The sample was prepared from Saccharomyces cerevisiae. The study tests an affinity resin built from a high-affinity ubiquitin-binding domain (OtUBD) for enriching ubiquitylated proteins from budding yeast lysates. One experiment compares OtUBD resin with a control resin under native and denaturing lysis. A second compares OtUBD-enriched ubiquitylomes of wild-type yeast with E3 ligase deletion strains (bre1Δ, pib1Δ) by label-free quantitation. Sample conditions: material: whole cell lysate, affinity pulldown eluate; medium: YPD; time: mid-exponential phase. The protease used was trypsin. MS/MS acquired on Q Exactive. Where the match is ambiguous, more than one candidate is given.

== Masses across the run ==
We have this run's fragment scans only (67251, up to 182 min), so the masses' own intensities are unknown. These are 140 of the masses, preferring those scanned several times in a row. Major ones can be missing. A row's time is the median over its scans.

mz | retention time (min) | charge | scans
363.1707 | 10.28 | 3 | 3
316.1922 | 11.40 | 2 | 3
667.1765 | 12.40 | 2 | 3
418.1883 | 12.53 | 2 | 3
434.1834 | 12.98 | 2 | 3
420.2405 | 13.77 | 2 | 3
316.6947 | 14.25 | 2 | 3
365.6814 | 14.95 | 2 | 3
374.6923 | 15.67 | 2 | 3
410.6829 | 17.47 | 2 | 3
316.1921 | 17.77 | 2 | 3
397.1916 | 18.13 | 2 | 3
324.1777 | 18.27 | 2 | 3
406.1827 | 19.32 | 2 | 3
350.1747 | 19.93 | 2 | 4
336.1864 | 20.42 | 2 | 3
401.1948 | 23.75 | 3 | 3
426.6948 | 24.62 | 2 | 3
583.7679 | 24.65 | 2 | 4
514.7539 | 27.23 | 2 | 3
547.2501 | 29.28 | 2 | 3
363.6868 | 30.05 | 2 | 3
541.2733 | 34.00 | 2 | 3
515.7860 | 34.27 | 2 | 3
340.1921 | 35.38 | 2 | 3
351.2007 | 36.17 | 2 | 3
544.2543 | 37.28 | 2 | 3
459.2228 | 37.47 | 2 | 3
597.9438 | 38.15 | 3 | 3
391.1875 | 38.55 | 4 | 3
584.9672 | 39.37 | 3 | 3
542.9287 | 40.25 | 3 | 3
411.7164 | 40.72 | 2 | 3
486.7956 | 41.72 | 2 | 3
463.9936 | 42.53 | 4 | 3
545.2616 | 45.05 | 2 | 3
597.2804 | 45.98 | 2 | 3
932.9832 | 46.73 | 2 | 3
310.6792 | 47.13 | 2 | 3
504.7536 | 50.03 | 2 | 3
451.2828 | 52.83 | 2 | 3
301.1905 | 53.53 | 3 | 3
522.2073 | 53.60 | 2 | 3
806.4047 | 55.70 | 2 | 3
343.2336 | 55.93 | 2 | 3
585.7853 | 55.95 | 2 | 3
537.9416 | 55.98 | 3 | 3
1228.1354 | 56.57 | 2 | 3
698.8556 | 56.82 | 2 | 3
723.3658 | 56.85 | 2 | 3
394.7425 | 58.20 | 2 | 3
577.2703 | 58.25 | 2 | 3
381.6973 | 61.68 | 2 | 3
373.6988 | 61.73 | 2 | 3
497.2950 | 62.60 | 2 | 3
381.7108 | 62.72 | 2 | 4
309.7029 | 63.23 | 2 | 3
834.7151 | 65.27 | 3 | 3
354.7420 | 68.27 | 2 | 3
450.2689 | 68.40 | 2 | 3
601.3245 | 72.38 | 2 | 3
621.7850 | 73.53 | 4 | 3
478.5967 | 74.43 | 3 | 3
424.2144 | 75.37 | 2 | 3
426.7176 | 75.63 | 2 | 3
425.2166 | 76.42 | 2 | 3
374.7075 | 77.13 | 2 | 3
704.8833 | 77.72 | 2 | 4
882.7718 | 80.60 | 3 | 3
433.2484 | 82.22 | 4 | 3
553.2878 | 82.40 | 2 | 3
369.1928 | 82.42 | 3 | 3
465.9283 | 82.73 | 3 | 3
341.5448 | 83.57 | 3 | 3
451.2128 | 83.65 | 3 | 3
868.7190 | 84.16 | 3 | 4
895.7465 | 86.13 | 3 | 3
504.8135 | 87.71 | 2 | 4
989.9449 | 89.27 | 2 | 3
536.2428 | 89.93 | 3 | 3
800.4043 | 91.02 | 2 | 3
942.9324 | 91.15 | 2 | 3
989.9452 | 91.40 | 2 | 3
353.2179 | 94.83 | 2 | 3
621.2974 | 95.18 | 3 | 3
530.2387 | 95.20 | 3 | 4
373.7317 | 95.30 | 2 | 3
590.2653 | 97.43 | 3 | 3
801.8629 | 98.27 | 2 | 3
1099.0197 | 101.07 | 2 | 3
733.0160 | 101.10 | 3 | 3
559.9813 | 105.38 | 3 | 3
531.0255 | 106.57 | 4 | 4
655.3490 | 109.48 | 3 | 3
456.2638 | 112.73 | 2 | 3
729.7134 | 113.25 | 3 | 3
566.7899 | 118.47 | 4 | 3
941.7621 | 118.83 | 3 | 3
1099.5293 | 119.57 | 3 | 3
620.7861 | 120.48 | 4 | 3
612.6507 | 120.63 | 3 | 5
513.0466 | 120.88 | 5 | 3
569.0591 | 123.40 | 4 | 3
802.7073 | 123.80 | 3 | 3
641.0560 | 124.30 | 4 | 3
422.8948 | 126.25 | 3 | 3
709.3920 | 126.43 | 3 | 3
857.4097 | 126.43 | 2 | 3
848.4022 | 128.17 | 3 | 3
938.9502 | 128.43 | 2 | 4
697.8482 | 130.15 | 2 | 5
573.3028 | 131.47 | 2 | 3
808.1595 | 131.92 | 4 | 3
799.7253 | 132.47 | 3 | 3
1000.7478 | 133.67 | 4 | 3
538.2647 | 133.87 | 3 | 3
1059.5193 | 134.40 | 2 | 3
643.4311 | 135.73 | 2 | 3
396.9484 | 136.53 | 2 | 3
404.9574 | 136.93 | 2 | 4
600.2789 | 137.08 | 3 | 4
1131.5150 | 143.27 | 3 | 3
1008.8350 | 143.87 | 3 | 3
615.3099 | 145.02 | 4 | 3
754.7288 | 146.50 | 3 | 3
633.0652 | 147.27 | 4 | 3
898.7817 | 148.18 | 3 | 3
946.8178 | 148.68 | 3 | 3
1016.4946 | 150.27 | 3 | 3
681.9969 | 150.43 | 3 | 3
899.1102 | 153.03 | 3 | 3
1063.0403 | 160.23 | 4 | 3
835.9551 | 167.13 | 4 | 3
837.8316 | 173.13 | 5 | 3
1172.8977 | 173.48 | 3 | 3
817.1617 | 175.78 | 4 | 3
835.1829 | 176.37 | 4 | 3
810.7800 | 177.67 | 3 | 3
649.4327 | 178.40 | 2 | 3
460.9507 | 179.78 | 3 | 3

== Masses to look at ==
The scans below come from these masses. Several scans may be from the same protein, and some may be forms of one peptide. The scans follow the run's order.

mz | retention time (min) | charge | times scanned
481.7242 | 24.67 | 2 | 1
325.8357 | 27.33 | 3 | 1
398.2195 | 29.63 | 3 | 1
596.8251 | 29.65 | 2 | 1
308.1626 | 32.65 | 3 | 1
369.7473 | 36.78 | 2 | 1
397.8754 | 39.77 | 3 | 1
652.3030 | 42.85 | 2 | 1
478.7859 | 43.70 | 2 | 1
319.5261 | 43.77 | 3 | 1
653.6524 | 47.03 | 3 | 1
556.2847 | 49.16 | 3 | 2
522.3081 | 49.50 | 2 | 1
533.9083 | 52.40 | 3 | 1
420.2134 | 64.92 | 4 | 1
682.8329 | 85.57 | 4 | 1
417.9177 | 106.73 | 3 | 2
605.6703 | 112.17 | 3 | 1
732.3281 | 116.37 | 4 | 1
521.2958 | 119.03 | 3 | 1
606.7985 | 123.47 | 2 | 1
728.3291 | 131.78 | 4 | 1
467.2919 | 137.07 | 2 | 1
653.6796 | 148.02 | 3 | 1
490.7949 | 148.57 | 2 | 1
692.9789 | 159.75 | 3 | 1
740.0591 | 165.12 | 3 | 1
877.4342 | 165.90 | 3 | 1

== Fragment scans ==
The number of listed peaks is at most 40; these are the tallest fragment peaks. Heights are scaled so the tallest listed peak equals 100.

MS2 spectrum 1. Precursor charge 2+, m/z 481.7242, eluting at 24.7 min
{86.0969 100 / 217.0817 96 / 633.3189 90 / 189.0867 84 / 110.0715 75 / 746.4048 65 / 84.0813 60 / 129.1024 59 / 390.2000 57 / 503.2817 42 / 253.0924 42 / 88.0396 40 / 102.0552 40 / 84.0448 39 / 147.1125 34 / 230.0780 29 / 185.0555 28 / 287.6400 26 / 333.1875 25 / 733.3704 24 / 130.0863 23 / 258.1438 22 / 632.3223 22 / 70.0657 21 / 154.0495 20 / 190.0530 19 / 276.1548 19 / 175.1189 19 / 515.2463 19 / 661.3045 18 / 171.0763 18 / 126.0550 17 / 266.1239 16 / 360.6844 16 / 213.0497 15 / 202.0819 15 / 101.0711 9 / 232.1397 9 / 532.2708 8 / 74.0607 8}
Candidate: DNTEINEK
Confidence: 99%
Protein: Protein WHI3 (WHI3, P34761)
Ion assignments: 147.1125 is y(1) +K; 276.1548 is y(2) +E; 390.2000 is y(3) +N; 503.2817 is y(4) +I; 632.3223 is y(5) +E; 733.3704 is y(6) +T; 230.0780 is b(2) +DN; 129.1024 is y(1)-18; 130.0863 is y(1)-17; 258.1438 is y(2)-18; 213.0497 is b(2)-17; 88.0396 is a(1); 202.0819 is a(2); 74.0607 is imm T; 84.0448 is imm E-18; 84.0813 is imm K-17; 86.0969 is imm L/I; 102.0552 is imm E

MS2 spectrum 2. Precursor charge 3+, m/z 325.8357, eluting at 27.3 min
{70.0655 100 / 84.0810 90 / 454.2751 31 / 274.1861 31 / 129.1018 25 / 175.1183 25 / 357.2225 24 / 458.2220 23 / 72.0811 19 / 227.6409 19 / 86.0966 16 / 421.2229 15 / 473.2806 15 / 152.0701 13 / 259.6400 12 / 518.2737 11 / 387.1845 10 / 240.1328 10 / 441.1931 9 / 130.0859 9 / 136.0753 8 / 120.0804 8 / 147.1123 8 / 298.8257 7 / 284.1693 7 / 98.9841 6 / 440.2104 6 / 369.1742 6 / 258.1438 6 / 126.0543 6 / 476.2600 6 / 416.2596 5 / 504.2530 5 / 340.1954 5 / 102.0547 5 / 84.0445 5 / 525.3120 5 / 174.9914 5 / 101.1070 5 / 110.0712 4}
Candidate: KEEAPM(ox)VR
Confidence: 99%
Protein: Deoxyhypusine hydroxylase (LIA1, P47120)
Ion assignments: 175.1183 is y(1) +R; 274.1861 is y(2) +V; 421.2229 is y(3) +M(ox); 518.2737 is y(4) +P; 259.6400 is y(4)(2+); 258.1438 is b(2) +KE; 387.1845 is b(3) +E; 458.2220 is b(4) +A; 357.2225 is y(3)-64; 454.2751 is y(4)-64; 227.6409 is y(4)-64(2+); 525.3120 is y(5)-64; 240.1328 is b(2)-18; 369.1742 is b(3)-18; 440.2104 is b(4)-18; 441.1931 is b(4)-17; 101.1070 is a(1); 70.0655 is imm P; 72.0811 is imm V; 84.0445 is imm E-18; 84.0810 is imm K-17; 102.0547 is imm E

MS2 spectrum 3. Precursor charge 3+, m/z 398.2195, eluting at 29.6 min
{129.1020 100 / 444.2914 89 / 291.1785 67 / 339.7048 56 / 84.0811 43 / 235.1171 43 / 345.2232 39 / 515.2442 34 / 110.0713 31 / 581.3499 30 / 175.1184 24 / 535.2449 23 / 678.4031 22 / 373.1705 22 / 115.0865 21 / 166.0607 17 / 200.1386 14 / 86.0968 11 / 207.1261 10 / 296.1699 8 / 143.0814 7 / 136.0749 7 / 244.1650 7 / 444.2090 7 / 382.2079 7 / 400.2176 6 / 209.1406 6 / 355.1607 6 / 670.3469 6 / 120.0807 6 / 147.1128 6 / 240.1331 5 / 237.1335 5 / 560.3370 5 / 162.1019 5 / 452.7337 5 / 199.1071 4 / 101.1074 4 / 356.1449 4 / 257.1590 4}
Candidate: AAKEDPHVAVR
Confidence: 99%
Protein: Deoxyhypusine hydroxylase (LIA1, P47120)
Ion assignments: 175.1184 is y(1) +R; 345.2232 is y(3) +AV; 444.2914 is y(4) +V; 581.3499 is y(5) +H; 291.1785 is y(5)(2+); 678.4031 is y(6) +P; 339.7048 is y(6)(2+); 143.0814 is b(2) +AA; 400.2176 is b(4) +KE; 515.2442 is b(5) +D; 257.1590 is y(2)-17; 452.7337 is y(8)-18(2+); 382.2079 is b(4)-18; 115.0865 is a(2); 200.1386 is internal AK; 209.1406 is internal HV-28; 235.1171 is internal PH; 237.1335 is internal HV; 355.1607 is internal KED-18; 373.1705 is internal KED; 444.2090 is internal AKED; 84.0811 is imm K-17; 101.1074 is imm K; 110.0713 is imm H

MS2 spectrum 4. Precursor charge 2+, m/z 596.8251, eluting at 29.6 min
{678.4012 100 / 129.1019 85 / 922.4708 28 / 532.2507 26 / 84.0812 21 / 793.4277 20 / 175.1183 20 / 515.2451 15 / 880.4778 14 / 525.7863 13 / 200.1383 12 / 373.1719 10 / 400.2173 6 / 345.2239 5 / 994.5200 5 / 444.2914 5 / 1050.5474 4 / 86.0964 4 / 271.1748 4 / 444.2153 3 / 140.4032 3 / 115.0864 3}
Same neutral mass as scan 3, at another charge and at about the same time. Recurring here: that scan's b(4), b(5), y(1), y(3), y(4) and y(6).
Candidate: AAKEDPHVAVR
Confidence: 99%
Protein: Deoxyhypusine hydroxylase (LIA1, P47120)
Ion assignments: 175.1183 is y(1) +R; 345.2239 is y(3) +AV; 444.2914 is y(4) +V; 678.4012 is y(6) +PH; 793.4277 is y(7) +D; 922.4708 is y(8) +E; 525.7863 is y(9)(2+) +K; 271.1748 is b(3) +AAK; 400.2173 is b(4) +E; 515.2451 is b(5) +D; 115.0864 is a(2); 200.1383 is internal AK; 373.1719 is internal KED; 84.0812 is imm K-17

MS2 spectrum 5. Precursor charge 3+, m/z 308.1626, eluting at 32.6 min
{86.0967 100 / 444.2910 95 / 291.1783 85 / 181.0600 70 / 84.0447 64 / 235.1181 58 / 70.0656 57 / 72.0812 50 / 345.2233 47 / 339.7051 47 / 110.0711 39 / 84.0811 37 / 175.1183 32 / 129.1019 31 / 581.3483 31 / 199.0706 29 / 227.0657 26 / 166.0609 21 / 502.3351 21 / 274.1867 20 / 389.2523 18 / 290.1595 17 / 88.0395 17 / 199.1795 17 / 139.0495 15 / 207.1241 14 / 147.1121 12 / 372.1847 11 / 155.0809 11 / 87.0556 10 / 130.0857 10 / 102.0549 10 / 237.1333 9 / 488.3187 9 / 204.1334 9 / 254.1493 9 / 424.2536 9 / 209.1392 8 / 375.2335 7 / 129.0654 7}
Against scan 4, the neutral mass is about 270.17 Da lighter. The peaks in common include scan 4's y(1), y(3) and y(4).
Candidate: EDPHVAVR
Confidence: 99%
Protein: Deoxyhypusine hydroxylase (LIA1, P47120)
Ion assignments: 175.1183 is y(1) +R; 274.1867 is y(2) +V; 345.2233 is y(3) +A; 444.2910 is y(4) +V; 581.3483 is y(5) +H; 291.1783 is y(5)(2+); 339.7051 is y(6)(2+) +P; 227.0657 is b(2)-18; 102.0549 is a(1); 207.1241 is internal PH-28; 209.1392 is internal HV-28; 235.1181 is internal PH; 237.1333 is internal HV; 70.0656 is imm P; 72.0812 is imm V; 84.0447 is imm E-18; 88.0395 is imm D; 110.0711 is imm H

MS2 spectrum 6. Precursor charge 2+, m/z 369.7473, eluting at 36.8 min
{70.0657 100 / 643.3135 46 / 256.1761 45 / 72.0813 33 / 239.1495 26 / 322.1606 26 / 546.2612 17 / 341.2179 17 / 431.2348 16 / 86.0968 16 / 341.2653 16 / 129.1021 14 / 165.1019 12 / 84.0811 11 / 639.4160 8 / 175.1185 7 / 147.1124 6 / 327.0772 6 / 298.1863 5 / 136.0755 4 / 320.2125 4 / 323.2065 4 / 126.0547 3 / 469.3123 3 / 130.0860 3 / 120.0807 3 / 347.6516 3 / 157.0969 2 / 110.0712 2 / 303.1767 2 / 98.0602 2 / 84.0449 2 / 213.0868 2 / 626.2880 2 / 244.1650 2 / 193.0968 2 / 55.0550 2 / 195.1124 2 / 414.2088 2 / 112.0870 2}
Candidate: VGIKPPK
Confidence: 99%
Protein: 26S proteasome subunit RPT4 (RPT4, P53549)
Ion assignments: 147.1124 is y(1) +K; 244.1650 is y(2) +P; 341.2179 is y(3) +P; 469.3123 is y(4) +K; 639.4160 is y(6) +GI; 320.2125 is y(6)(2+); 157.0969 is b(2) +VG; 130.0860 is y(1)-17; 323.2065 is y(3)-18; 129.1021 is a(2); 195.1124 is internal PP; 70.0657 is imm P; 72.0813 is imm V; 84.0811 is imm K-17; 86.0968 is imm L/I

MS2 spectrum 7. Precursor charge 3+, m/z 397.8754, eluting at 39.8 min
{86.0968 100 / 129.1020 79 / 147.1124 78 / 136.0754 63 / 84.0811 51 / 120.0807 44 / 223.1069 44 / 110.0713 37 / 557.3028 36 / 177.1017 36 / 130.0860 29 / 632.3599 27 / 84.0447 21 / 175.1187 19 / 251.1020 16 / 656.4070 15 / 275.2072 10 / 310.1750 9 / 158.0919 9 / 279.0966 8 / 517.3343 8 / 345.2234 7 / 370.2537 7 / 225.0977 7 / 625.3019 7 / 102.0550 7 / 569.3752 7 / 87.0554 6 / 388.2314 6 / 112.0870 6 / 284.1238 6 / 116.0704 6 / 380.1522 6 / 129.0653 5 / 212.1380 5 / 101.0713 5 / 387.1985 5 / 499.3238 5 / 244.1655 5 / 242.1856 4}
Candidate: GFNSTKPDVAR
Confidence: 90%
Protein: Protein NNF2 (NNF2, P53253)
Ion assignments: 175.1187 is y(1) +R; 345.2234 is y(3) +VA; 557.3028 is y(5) +PD; 158.0919 is y(1)-17; 177.1017 is a(2); 84.0811 is imm K-17; 87.0554 is imm N; 112.0870 is imm R-17; 120.0807 is imm F

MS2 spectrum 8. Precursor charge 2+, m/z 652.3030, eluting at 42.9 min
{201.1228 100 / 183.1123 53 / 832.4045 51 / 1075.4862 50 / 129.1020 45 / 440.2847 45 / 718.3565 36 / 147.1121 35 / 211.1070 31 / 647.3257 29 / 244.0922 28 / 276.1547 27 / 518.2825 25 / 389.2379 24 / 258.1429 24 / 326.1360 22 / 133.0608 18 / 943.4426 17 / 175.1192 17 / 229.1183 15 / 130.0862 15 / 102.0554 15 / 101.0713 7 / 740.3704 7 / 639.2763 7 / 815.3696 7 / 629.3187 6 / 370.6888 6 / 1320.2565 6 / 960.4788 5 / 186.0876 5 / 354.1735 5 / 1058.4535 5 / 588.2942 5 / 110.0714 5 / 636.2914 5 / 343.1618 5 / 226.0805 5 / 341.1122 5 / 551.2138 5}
Candidate: EVDQNAEEIEK
Confidence: 99%
Protein: Protein NNF2 (NNF2, P53253)
Ion assignments: 147.1121 is y(1) +K; 276.1547 is y(2) +E; 389.2379 is y(3) +I; 518.2825 is y(4) +E; 647.3257 is y(5) +E; 718.3565 is y(6) +A; 832.4045 is y(7) +N; 1075.4862 is y(9) +DQ; 229.1183 is b(2) +EV; 129.1020 is y(1)-18; 130.0862 is y(1)-17; 258.1429 is y(2)-18; 629.3187 is y(5)-18; 815.3696 is y(7)-17; 943.4426 is y(8)-17; 1058.4535 is y(9)-17; 211.1070 is b(2)-18; 326.1360 is b(3)-18; 639.2763 is b(6)-18; 102.0554 is a(1); 201.1228 is a(2); 186.0876 is internal NA; 244.0922 is internal DQ; 343.1618 is internal VDQ; 101.0713 is imm Q

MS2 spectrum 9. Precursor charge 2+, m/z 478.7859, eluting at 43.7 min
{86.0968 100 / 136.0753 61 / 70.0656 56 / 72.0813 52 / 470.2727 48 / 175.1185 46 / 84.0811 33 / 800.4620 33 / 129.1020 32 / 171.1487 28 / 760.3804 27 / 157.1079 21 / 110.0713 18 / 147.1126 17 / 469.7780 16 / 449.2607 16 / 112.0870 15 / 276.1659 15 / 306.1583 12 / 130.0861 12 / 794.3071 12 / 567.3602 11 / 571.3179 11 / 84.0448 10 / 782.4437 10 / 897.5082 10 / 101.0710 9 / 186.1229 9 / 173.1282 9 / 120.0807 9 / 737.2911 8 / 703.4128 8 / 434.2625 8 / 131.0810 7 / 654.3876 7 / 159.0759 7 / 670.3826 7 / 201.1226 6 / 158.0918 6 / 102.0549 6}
Candidate: RPSLLSQR
Confidence: 99%
Protein: Protein WHI3 (WHI3, P34761)
Ion assignments: 175.1185 is y(1) +R; 703.4128 is y(6); 800.4620 is y(7) +P; 567.3602 is b(5); 654.3876 is b(6) +S; 782.4437 is b(7) +Q; 157.1079 is y(1)-18; 158.0918 is y(1)-17; 469.7780 is parent-18(2+); 470.2727 is parent-17(2+); 173.1282 is internal SL-28; 201.1226 is internal SL; 70.0656 is imm P; 84.0448 is imm Q-17; 86.0968 is imm L/I; 101.0710 is imm Q; 112.0870 is imm R-17

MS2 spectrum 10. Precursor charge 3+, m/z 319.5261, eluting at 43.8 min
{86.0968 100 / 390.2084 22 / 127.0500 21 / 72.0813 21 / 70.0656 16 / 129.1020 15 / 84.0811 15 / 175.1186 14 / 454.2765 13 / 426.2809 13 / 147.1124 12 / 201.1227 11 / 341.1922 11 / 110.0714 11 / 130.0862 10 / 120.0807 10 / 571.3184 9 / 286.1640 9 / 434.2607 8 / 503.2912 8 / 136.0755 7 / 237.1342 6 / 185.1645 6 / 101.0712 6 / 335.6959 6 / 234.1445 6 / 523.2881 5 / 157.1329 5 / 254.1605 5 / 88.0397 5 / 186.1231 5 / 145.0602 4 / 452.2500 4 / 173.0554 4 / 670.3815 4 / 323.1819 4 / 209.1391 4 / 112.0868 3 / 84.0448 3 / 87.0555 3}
Candidate: RPSLLSQR
Confidence: 99%
Protein: Protein WHI3 (WHI3, P34761)
Ion assignments: 175.1186 is y(1) +R; 390.2084 is y(3) +SQ; 503.2912 is y(4) +L; 254.1605 is b(2) +RP; 341.1922 is b(3) +S; 454.2765 is b(4) +L; 237.1342 is b(2)-17; 323.1819 is b(3)-18; 426.2809 is a(4); 201.1227 is internal SL; 70.0656 is imm P; 84.0448 is imm Q-17; 86.0968 is imm L/I; 101.0712 is imm Q; 112.0868 is imm R-17

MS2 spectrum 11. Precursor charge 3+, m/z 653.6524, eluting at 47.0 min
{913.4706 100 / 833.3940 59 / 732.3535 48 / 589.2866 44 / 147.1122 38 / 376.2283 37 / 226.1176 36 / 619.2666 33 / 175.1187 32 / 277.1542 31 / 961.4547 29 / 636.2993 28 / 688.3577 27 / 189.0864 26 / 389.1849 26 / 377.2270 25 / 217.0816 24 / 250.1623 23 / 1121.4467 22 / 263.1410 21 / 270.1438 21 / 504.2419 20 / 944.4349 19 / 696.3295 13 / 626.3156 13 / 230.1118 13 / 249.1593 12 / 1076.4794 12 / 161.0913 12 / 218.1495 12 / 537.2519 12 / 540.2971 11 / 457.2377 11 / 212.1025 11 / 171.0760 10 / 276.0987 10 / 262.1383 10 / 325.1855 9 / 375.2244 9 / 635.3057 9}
Candidate: TSVSEAQNTQPQVANADAK
Confidence: 90%
Protein: Negative regulator of sporulation MDS3 (MDS3, P53094)
Ion assignments: 147.1122 is y(1) +K; 218.1495 is y(2) +A; 589.2866 is y(6); 688.3577 is y(7) +V; 913.4706 is y(9) +PQ; 457.2377 is y(9)(2+); 189.0864 is b(2) +TS; 171.0760 is b(2)-18; 270.1438 is b(3)-18; 161.0913 is a(2); 325.1855 is internal PQV

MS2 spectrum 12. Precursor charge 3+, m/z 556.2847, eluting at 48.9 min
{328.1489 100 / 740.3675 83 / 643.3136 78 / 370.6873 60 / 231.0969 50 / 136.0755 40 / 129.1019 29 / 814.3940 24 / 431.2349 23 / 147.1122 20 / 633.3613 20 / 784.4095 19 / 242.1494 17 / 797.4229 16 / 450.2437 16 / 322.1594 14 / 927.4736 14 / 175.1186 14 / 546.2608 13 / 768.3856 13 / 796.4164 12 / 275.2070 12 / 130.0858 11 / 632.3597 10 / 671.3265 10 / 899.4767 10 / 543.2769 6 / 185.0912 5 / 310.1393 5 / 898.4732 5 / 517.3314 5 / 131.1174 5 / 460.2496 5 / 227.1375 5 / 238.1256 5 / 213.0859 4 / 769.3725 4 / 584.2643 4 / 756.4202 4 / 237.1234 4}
Candidate: no peptide assigned

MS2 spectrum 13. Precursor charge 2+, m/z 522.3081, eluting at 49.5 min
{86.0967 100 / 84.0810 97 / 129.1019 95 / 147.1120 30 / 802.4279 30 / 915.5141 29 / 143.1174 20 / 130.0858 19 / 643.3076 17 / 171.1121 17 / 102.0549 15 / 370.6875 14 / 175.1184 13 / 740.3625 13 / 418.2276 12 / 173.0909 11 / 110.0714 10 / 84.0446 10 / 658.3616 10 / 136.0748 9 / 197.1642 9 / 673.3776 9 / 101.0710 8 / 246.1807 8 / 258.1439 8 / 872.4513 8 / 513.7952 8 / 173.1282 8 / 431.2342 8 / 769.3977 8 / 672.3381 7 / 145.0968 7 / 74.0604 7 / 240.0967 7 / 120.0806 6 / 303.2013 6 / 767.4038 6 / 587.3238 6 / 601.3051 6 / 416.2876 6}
Candidate: KLEEQLGVK
Confidence: 99%
Protein: Nucleus-vacuole junction protein 2 (NVJ2, Q06833)
Ion assignments: 147.1120 is y(1) +K; 246.1807 is y(2) +V; 303.2013 is y(3) +G; 416.2876 is y(4) +L; 673.3776 is y(6) +EQ; 802.4279 is y(7) +E; 915.5141 is y(8) +L; 129.1019 is y(1)-18; 130.0858 is y(1)-17; 513.7952 is parent-17(2+); 84.0446 is imm E-18; 84.0810 is imm K-17; 86.0967 is imm L/I; 101.0710 is imm Q; 102.0549 is imm E

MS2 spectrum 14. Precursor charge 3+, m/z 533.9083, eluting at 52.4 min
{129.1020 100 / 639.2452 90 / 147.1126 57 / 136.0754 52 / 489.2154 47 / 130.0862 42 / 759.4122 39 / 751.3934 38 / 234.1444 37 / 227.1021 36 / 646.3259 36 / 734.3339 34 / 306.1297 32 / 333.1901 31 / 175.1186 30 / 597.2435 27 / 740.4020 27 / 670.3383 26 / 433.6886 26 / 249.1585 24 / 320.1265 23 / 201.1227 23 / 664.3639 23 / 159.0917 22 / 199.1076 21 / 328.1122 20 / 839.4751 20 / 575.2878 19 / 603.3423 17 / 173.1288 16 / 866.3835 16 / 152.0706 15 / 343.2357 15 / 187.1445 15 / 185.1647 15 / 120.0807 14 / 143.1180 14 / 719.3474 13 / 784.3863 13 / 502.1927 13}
Candidate: DDRDHINPDDLM(ox)K
Confidence: 90%
Protein: 26S proteasome subunit RPT4 (RPT4, P53549)
Ion assignments: 147.1126 is y(1) +K; 734.3339 is y(6); 502.1927 is b(4); 639.2452 is b(5) +H; 320.1265 is b(5)(2+); 866.3835 is b(7) +IN; 433.6886 is b(7)(2+); 597.2435 is b(10)(2+) +PDD; 129.1020 is y(1)-18; 130.0862 is y(1)-17; 343.2357 is y(3)-64; 670.3383 is y(6)-64; 784.3863 is y(7)-64; 328.1122 is internal PDD

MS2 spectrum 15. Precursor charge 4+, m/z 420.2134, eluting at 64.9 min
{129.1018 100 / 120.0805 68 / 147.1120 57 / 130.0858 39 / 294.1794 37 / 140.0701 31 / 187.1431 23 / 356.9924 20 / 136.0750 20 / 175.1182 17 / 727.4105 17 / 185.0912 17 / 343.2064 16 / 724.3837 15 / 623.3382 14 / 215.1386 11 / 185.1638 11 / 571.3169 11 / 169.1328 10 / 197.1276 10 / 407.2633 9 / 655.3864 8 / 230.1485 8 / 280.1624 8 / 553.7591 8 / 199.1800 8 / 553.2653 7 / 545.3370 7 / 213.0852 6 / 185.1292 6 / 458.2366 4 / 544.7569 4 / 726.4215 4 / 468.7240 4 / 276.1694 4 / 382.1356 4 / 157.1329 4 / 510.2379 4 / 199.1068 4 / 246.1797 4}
Candidate: ETLTKDEHTSELFK
Confidence: 90%
Protein: Ribosome biogenesis protein UTP30 (UTP30, P36144)
Ion assignments: 147.1120 is y(1) +K; 294.1794 is y(2) +F; 407.2633 is y(3) +L; 623.3382 is y(5) +SE; 724.3837 is y(6) +T; 129.1018 is y(1)-18; 130.0858 is y(1)-17; 276.1694 is y(2)-18; 213.0852 is b(2)-18; 468.7240 is b(8)-18(2+); 382.1356 is internal DEH; 120.0805 is imm F

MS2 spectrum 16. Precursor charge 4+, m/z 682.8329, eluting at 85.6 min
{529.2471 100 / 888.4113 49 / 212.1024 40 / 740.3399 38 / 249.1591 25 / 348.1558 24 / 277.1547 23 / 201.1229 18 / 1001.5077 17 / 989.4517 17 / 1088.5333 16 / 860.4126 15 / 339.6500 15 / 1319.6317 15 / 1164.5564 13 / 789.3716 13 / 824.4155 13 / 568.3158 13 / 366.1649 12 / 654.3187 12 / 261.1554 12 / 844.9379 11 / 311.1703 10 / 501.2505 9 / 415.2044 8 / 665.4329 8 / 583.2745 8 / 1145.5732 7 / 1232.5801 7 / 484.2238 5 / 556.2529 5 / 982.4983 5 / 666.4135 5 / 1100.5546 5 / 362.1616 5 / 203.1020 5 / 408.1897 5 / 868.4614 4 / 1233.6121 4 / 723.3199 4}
Candidate: RGGSGNPNPNVNMLSSYNSNVGHIKN via the M+1 peak
Confidence: 90%
Protein: Protein WHI3 (WHI3, P34761)
Ion assignments: 261.1554 is y(2) +KN; 568.3158 is y(5) +GHI; 868.4614 is y(8) +SNV; 982.4983 is y(9) +N; 1145.5732 is y(10) +Y; 1232.5801 is y(11) +S; 1319.6317 is y(12) +S; 415.2044 is b(5); 529.2471 is b(6) +N; 740.3399 is b(8) +PN; 1164.5564 is b(12); 723.3199 is b(8)-17; 362.1616 is b(8)-17(2+); 501.2505 is a(6); 311.1703 is internal PNV; 556.2529 is internal PNVNM

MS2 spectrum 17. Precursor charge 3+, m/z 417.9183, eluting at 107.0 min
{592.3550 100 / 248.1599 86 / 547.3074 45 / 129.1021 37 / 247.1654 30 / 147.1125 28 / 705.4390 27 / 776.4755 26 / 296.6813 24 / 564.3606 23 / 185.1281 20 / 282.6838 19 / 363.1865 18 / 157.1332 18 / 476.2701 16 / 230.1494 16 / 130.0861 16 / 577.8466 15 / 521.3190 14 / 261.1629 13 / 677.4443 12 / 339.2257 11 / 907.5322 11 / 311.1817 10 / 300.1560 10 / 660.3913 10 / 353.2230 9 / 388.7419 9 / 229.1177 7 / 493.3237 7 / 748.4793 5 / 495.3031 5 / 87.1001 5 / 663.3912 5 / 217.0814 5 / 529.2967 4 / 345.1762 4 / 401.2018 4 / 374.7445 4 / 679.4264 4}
Candidate: unknown

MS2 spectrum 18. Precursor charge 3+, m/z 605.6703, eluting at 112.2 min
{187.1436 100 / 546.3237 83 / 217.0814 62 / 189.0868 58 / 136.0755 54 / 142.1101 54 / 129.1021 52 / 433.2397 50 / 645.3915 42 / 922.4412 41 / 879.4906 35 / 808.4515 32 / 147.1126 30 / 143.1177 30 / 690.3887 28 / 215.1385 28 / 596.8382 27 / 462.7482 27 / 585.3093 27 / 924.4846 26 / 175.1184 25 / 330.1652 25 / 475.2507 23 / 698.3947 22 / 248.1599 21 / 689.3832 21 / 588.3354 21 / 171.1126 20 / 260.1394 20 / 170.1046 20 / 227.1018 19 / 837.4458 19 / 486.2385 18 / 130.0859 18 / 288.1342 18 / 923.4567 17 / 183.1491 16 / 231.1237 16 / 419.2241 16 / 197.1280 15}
Candidate: SELLKHEVAYVLGQTK
Confidence: 99%
Protein: Deoxyhypusine hydroxylase (LIA1, P47120)
Ion assignments: 147.1126 is y(1) +K; 248.1599 is y(2) +T; 433.2397 is y(4) +GQ; 546.3237 is y(5) +L; 645.3915 is y(6) +V; 808.4515 is y(7) +Y; 879.4906 is y(8) +A; 217.0814 is b(2) +SE; 330.1652 is b(3) +L; 837.4458 is b(7); 419.2241 is b(7)(2+); 129.1021 is y(1)-18; 130.0859 is y(1)-17; 690.3887 is b(6)-18; 189.0868 is a(2); 143.1177 is internal VA-28; 171.1126 is internal VA; 136.0755 is imm Y

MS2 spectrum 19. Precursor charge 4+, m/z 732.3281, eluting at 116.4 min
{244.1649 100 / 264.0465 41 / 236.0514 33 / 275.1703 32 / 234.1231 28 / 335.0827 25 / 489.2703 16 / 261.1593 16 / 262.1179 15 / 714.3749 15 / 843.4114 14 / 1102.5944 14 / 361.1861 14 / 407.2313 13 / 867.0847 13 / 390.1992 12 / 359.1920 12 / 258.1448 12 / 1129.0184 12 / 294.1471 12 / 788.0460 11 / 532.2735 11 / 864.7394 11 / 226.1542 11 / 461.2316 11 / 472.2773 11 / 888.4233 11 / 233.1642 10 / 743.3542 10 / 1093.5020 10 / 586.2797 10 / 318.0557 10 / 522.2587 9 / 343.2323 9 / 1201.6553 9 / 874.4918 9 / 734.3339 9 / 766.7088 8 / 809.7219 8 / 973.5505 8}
Candidate: NC(mmts)ATEAGFFAIRDDRDHINPDDLM(ox)K
Confidence: 90%
Protein: 26S proteasome subunit RPT4 (RPT4, P53549)
Ion assignments: 294.1471 is y(2) +M(ox)K; 407.2313 is y(3) +L; 522.2587 is y(4) +D; 734.3339 is y(6) +PD; 788.0460 is y(20)(3+); 864.7394 is y(22)(3+) +TE; 888.4233 is y(23)(3+) +A; 264.0465 is b(2) +NC(mmts); 335.0827 is b(3) +A; 343.2323 is y(3)-64; 390.1992 is y(3)-17; 318.0557 is b(3)-17; 236.0514 is a(2)

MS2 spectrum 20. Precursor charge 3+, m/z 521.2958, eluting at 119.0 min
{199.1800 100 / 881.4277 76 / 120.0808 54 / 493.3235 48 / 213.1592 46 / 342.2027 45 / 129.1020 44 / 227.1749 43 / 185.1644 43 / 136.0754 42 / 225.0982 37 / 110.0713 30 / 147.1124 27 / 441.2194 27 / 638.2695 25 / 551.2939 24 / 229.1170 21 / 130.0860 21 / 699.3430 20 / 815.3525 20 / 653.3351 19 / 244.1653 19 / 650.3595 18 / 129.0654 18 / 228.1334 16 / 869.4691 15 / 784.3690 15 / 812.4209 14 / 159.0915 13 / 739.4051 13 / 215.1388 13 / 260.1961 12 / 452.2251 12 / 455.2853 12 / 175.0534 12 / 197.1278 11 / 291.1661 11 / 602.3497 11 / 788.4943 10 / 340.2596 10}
Candidate: LILVEIPMNTGHPK
Confidence: 99%
Protein: Uncharacterized protein YGR117C (YGR117C, P53270)
Ion assignments: 147.1124 is y(1) +K; 244.1653 is y(2) +P; 653.3351 is y(6); 784.3690 is y(7) +M; 881.4277 is y(8) +P; 441.2194 is y(8)(2+); 227.1749 is b(2) +LI; 340.2596 is b(3) +L; 129.1020 is y(1)-18; 130.0860 is y(1)-17; 199.1800 is a(2); 342.2027 is internal LVE; 455.2853 is internal ILVE; 638.2695 is internal PMNTGH; 110.0713 is imm H

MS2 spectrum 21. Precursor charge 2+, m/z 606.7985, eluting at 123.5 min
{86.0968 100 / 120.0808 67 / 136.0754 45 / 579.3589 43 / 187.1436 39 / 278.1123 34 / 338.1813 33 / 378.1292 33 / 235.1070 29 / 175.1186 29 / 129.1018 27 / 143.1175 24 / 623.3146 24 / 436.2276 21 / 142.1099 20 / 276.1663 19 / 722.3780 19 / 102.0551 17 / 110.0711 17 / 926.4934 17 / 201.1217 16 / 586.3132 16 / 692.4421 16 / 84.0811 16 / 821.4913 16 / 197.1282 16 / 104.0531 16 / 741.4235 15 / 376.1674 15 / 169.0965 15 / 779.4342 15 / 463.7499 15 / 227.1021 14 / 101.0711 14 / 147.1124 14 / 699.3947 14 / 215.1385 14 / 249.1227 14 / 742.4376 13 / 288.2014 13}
Candidate: DFDLVVADYR
Confidence: 99%
Protein: Ribosome biogenesis protein UTP30 (UTP30, P36144)
Ion assignments: 175.1186 is y(1) +R; 338.1813 is y(2) +Y; 623.3146 is y(5) +VAD; 722.3780 is y(6) +V; 378.1292 is b(3) +DFD; 235.1070 is a(2); 86.0968 is imm L/I; 120.0808 is imm F; 136.0754 is imm Y

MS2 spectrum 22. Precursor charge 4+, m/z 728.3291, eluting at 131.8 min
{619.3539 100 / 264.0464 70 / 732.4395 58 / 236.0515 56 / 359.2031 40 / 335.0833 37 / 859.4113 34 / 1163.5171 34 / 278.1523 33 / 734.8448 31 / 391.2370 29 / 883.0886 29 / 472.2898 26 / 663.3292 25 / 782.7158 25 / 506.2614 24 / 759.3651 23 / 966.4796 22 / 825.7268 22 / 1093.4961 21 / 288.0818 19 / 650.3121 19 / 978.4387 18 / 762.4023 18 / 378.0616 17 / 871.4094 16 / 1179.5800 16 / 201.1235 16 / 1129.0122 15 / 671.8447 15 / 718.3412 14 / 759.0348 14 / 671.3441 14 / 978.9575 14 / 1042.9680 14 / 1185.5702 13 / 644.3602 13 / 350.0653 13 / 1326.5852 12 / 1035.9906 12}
Compared with scan 19, this peptide measures about 16.00 Da lighter. The peaks in common include scan 19's b(2) and b(3). Shifted by that mass, divided by the ion's charge: that scan's y(2) to 278.1523, y(3) to 391.2370, y(4) to 506.2614, y(6) to 718.3412, y(20)(3+) to 782.7158.
Candidate: NC(mmts)ATEAGFFAIRDDRDHINPDDLMK
Confidence: 90%
Protein: 26S proteasome subunit RPT4 (RPT4, P53549)
Ion assignments: 278.1523 is y(2) +MK; 391.2370 is y(3) +L; 506.2614 is y(4) +D; 718.3412 is y(6) +PD; 734.8448 is y(12)(2+); 759.0348 is y(19)(3+); 782.7158 is y(20)(3+) +A; 825.7268 is y(21)(3+) +E; 859.4113 is y(22)(3+) +T; 883.0886 is y(23)(3+) +A; 264.0464 is b(2) +NC(mmts); 335.0833 is b(3) +A; 236.0515 is a(2); 759.3651 is y(19)(3+) M+1

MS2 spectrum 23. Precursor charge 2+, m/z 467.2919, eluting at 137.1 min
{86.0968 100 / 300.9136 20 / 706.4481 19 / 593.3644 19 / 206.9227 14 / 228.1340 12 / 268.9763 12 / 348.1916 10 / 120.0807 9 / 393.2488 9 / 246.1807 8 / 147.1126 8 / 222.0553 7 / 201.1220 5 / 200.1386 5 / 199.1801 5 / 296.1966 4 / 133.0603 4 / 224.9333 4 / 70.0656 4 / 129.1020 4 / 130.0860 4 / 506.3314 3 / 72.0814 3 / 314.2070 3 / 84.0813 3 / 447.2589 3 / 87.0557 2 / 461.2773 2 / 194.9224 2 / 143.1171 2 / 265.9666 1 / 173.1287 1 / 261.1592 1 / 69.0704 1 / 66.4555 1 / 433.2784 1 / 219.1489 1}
Candidate: GGIISIFVK
Confidence: 99%
Protein: Ribosome biogenesis protein UTP30 (UTP30, P36144)
Ion assignments: 147.1126 is y(1) +K; 246.1807 is y(2) +V; 393.2488 is y(3) +F; 506.3314 is y(4) +I; 593.3644 is y(5) +S; 706.4481 is y(6) +I; 228.1340 is b(3) +GGI; 129.1020 is y(1)-18; 130.0860 is y(1)-17; 87.0557 is a(2); 200.1386 is a(3); 173.1287 is internal IS-28; 201.1220 is internal IS; 261.1592 is internal IF; 296.1966 is internal IIS-18; 314.2070 is internal IIS; 348.1916 is internal SIF; 447.2589 is internal SIFV; 461.2773 is internal ISIF; 72.0814 is imm V; 84.0813 is imm K-17; 86.0968 is imm L/I; 120.0807 is imm F

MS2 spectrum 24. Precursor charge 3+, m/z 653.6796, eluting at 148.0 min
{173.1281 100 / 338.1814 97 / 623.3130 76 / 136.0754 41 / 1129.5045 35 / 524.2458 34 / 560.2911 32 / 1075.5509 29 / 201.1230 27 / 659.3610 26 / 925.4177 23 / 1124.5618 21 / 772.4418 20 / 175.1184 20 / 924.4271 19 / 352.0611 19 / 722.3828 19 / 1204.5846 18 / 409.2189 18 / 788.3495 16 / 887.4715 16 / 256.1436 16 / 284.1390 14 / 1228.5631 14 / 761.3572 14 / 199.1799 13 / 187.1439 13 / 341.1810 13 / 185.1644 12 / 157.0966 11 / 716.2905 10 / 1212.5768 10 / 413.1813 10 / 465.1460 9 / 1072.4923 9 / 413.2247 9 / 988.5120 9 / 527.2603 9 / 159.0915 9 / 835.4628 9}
Relative to scan 21, this peptide measures about 746.43 Da heavier. Shared peaks include that scan's y(1), y(2), y(5) and y(6). Shifted by that mass: that scan's b(3) to 1124.5618 (b(9) here).
Candidate: LTQLYKDFDLVVADYR
Confidence: 90%
Protein: Ribosome biogenesis protein UTP30 (UTP30, P36144)
Ion assignments: 175.1184 is y(1) +R; 338.1814 is y(2) +Y; 524.2458 is y(4) +AD; 623.3130 is y(5) +V; 722.3828 is y(6) +V; 835.4628 is y(7) +L; 1212.5768 is y(10) +DFD; 1124.5618 is b(9); 187.1439 is a(2); 136.0754 is imm Y

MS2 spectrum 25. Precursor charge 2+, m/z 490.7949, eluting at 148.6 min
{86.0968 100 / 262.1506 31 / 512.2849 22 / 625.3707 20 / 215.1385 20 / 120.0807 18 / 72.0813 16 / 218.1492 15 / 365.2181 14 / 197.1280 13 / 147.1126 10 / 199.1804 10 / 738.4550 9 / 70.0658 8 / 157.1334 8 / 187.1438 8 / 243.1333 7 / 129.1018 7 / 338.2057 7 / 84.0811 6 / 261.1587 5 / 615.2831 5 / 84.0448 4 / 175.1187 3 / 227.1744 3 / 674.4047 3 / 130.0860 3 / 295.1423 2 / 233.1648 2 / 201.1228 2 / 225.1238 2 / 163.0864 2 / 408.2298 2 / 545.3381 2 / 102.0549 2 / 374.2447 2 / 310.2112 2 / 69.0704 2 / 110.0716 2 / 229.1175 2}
Candidate: ELILFFAK
Confidence: 99%
Protein: Negative regulator of sporulation MDS3 (MDS3, P53094)
Ion assignments: 147.1126 is y(1) +K; 218.1492 is y(2) +A; 365.2181 is y(3) +F; 512.2849 is y(4) +F; 625.3707 is y(5) +L; 738.4550 is y(6) +I; 243.1333 is b(2) +EL; 129.1018 is y(1)-18; 130.0860 is y(1)-17; 201.1228 is y(2)-17; 225.1238 is b(2)-18; 338.2057 is b(3)-18; 102.0549 is a(1); 215.1385 is a(2); 199.1804 is internal LI-28; 227.1744 is internal LI; 233.1648 is internal LF-28; 261.1587 is internal LF; 295.1423 is internal FF; 374.2447 is internal ILF; 408.2298 is internal LFF; 84.0448 is imm E-18; 84.0811 is imm K-17; 86.0968 is imm L/I; 120.0807 is imm F

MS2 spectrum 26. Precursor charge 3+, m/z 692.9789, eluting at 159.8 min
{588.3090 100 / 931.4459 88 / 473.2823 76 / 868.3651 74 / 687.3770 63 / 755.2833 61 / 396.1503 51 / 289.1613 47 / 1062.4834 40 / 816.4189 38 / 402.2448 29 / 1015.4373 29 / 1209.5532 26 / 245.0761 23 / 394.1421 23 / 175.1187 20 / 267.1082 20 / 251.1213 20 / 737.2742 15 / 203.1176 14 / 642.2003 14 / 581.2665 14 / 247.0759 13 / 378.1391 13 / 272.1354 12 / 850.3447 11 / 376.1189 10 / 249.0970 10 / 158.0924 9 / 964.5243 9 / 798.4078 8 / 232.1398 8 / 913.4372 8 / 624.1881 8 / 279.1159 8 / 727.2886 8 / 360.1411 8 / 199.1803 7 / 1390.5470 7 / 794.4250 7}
Candidate: EHEPC(mmts)IIFMDEVDAIGGR
Confidence: 99%
Protein: 26S proteasome subunit RPT4 (RPT4, P53549)
Ion assignments: 175.1187 is y(1) +R; 232.1398 is y(2) +G; 289.1613 is y(3) +G; 402.2448 is y(4) +I; 473.2823 is y(5) +A; 588.3090 is y(6) +D; 687.3770 is y(7) +V; 816.4189 is y(8) +E; 931.4459 is y(9) +D; 1062.4834 is y(10) +M; 1209.5532 is y(11) +F; 267.1082 is b(2) +EH; 396.1503 is b(3) +E; 642.2003 is b(5) +PC(mmts); 755.2833 is b(6) +I; 868.3651 is b(7) +I; 1015.4373 is b(8) +F; 1390.5470 is b(11) +MDE; 158.0924 is y(1)-17; 272.1354 is y(3)-17; 798.4078 is y(8)-18; 913.4372 is y(9)-18; 249.0970 is b(2)-18; 624.1881 is b(5)-18; 737.2742 is b(6)-18; 727.2886 is a(6); 245.0761 is internal DE; 247.0759 is internal MD; 251.1213 is internal FM-28; 279.1159 is internal FM; 360.1411 is internal PC(mmts)I; 376.1189 is internal MDE; 394.1421 is internal FMD

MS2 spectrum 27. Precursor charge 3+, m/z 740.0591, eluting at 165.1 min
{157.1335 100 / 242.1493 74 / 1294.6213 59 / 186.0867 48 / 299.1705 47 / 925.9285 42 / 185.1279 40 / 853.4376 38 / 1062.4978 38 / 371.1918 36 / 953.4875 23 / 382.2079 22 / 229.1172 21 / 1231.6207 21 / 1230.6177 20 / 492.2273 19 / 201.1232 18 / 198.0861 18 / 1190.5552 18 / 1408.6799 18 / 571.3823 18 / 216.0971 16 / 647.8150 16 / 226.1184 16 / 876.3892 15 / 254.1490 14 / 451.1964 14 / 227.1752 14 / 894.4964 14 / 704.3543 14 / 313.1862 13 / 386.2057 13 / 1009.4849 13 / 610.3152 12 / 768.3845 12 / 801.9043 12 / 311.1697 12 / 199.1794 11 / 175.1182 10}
Candidate: ALQSIGQLIGEVM(ox)KELSEEK
Confidence: 90%
Protein: 26S proteasome subunit RPT4 (RPT4, P53549)
Ion assignments: 492.2273 is y(4); 1009.4849 is y(8); 1294.6213 is y(11) +GEV; 647.8150 is y(11)(2+); 704.3543 is y(12)(2+) +I; 853.4376 is y(15)(2+) +GQL; 953.4875 is y(17)(2+) +SI; 185.1279 is b(2) +AL; 313.1862 is b(3) +Q; 1230.6177 is y(11)-64; 382.2079 is b(4)-18; 157.1335 is a(2); 299.1705 is internal IGQ; 386.2057 is internal QSIG; 1231.6207 is y(11)-64 M+1

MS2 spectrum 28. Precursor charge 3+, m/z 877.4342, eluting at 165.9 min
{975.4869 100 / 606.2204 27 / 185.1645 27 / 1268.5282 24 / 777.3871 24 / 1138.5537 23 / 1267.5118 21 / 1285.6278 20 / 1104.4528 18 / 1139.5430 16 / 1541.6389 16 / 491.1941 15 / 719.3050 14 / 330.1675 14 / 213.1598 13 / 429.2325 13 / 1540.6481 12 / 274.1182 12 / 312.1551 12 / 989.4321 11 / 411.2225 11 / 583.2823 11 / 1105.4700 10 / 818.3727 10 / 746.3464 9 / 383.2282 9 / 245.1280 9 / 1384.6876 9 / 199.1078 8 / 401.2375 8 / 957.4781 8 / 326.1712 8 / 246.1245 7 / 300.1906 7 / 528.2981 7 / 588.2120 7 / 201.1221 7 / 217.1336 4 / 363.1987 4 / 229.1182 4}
Candidate: ESLVVPFMDDIVFYPTPNEVYR
Confidence: 90%
Protein: Nucleus-vacuole junction protein 2 (NVJ2, Q06833)
Ion assignments: 777.3871 is y(6); 975.4869 is y(8) +PT; 1138.5537 is y(9) +Y; 1285.6278 is y(10) +F; 1384.6876 is y(11) +V; 330.1675 is b(3) +ESL; 429.2325 is b(4) +V; 528.2981 is b(5) +V; 957.4781 is y(8)-18; 312.1551 is b(3)-18; 411.2225 is b(4)-18; 401.2375 is a(4); 185.1645 is internal LV-28; 199.1078 is internal PT; 201.1221 is internal SL; 213.1598 is internal LV; 217.1336 is internal PF-28; 229.1182 is internal DI; 245.1280 is internal PF; 300.1906 is internal SLV; 491.1941 is internal PFMD; 606.2204 is internal PFMDD; 719.3050 is internal PFMDDI

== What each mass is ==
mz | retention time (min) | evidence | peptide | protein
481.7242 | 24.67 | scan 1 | DNTEINEK | WHI3
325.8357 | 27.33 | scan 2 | KEEAPM(ox)VR | LIA1
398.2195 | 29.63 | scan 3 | AAKEDPHVAVR | LIA1
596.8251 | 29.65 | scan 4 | AAKEDPHVAVR | LIA1
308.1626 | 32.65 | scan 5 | EDPHVAVR | LIA1
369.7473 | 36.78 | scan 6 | VGIKPPK | RPT4
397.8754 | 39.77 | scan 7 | GFNSTKPDVAR | NNF2
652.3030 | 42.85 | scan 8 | EVDQNAEEIEK | NNF2
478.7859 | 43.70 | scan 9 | RPSLLSQR | WHI3
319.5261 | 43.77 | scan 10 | RPSLLSQR | WHI3
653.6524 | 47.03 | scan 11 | TSVSEAQNTQPQVANADAK | MDS3
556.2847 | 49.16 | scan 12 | unknown | -
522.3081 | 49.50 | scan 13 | KLEEQLGVK | NVJ2
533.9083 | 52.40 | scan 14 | DDRDHINPDDLM(ox)K | RPT4
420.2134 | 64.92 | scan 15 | ETLTKDEHTSELFK | UTP30
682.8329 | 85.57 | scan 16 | RGGSGNPNPNVNMLSSYNSNVGHIKN via the M+1 peak | WHI3
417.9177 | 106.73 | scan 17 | unknown | -
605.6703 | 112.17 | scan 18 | SELLKHEVAYVLGQTK | LIA1
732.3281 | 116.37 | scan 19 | NC(mmts)ATEAGFFAIRDDRDHINPDDLM(ox)K | RPT4
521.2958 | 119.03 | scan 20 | LILVEIPMNTGHPK | YGR117C
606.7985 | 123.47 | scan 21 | DFDLVVADYR | UTP30
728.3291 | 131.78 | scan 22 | NC(mmts)ATEAGFFAIRDDRDHINPDDLMK | RPT4
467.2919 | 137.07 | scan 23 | GGIISIFVK | UTP30
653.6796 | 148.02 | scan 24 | LTQLYKDFDLVVADYR | UTP30
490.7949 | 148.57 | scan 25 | ELILFFAK | MDS3
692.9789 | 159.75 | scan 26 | EHEPC(mmts)IIFMDEVDAIGGR | RPT4
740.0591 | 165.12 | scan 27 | ALQSIGQLIGEVM(ox)KELSEEK | RPT4
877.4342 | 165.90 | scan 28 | ESLVVPFMDDIVFYPTPNEVYR | NVJ2

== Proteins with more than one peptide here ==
- Scans 1, 9, 10 and 16: 3 peptides of Protein WHI3 (WHI3, P34761). These scans cover residues 223-230, 321-328 and 636-661 of its 661 residues.
- Scans 2, 3, 4, 5 and 18: 4 peptides of Deoxyhypusine hydroxylase (LIA1, P47120). These scans cover residues 74-89, 133-143 and 262-269 of its 325 residues.
- Scans 6, 14, 19, 22, 26 and 27: 5 peptides of 26S proteasome subunit RPT4 (RPT4, P53549). These scans cover residues 97-116, 210-216, 272-289 and 393-417 of its 437 residues.
- Scans 7 and 8: 2 peptides of Protein NNF2 (NNF2, P53253). These scans cover residues 279-289 and 870-880 of its 936 residues.
- Scans 11 and 25: 2 peptides of Negative regulator of sporulation MDS3 (MDS3, P53094). These scans cover residues 76-83 and 636-654 of its 1487 residues.
- Scans 13 and 28: 2 peptides of Nucleus-vacuole junction protein 2 (NVJ2, Q06833). These scans cover residues 71-79 and 482-503 of its 770 residues.
- Scans 15, 21, 23 and 24: 4 peptides of Ribosome biogenesis protein UTP30 (UTP30, P36144). These scans cover residues 85-98, 115-130 and 237-245 of its 274 residues.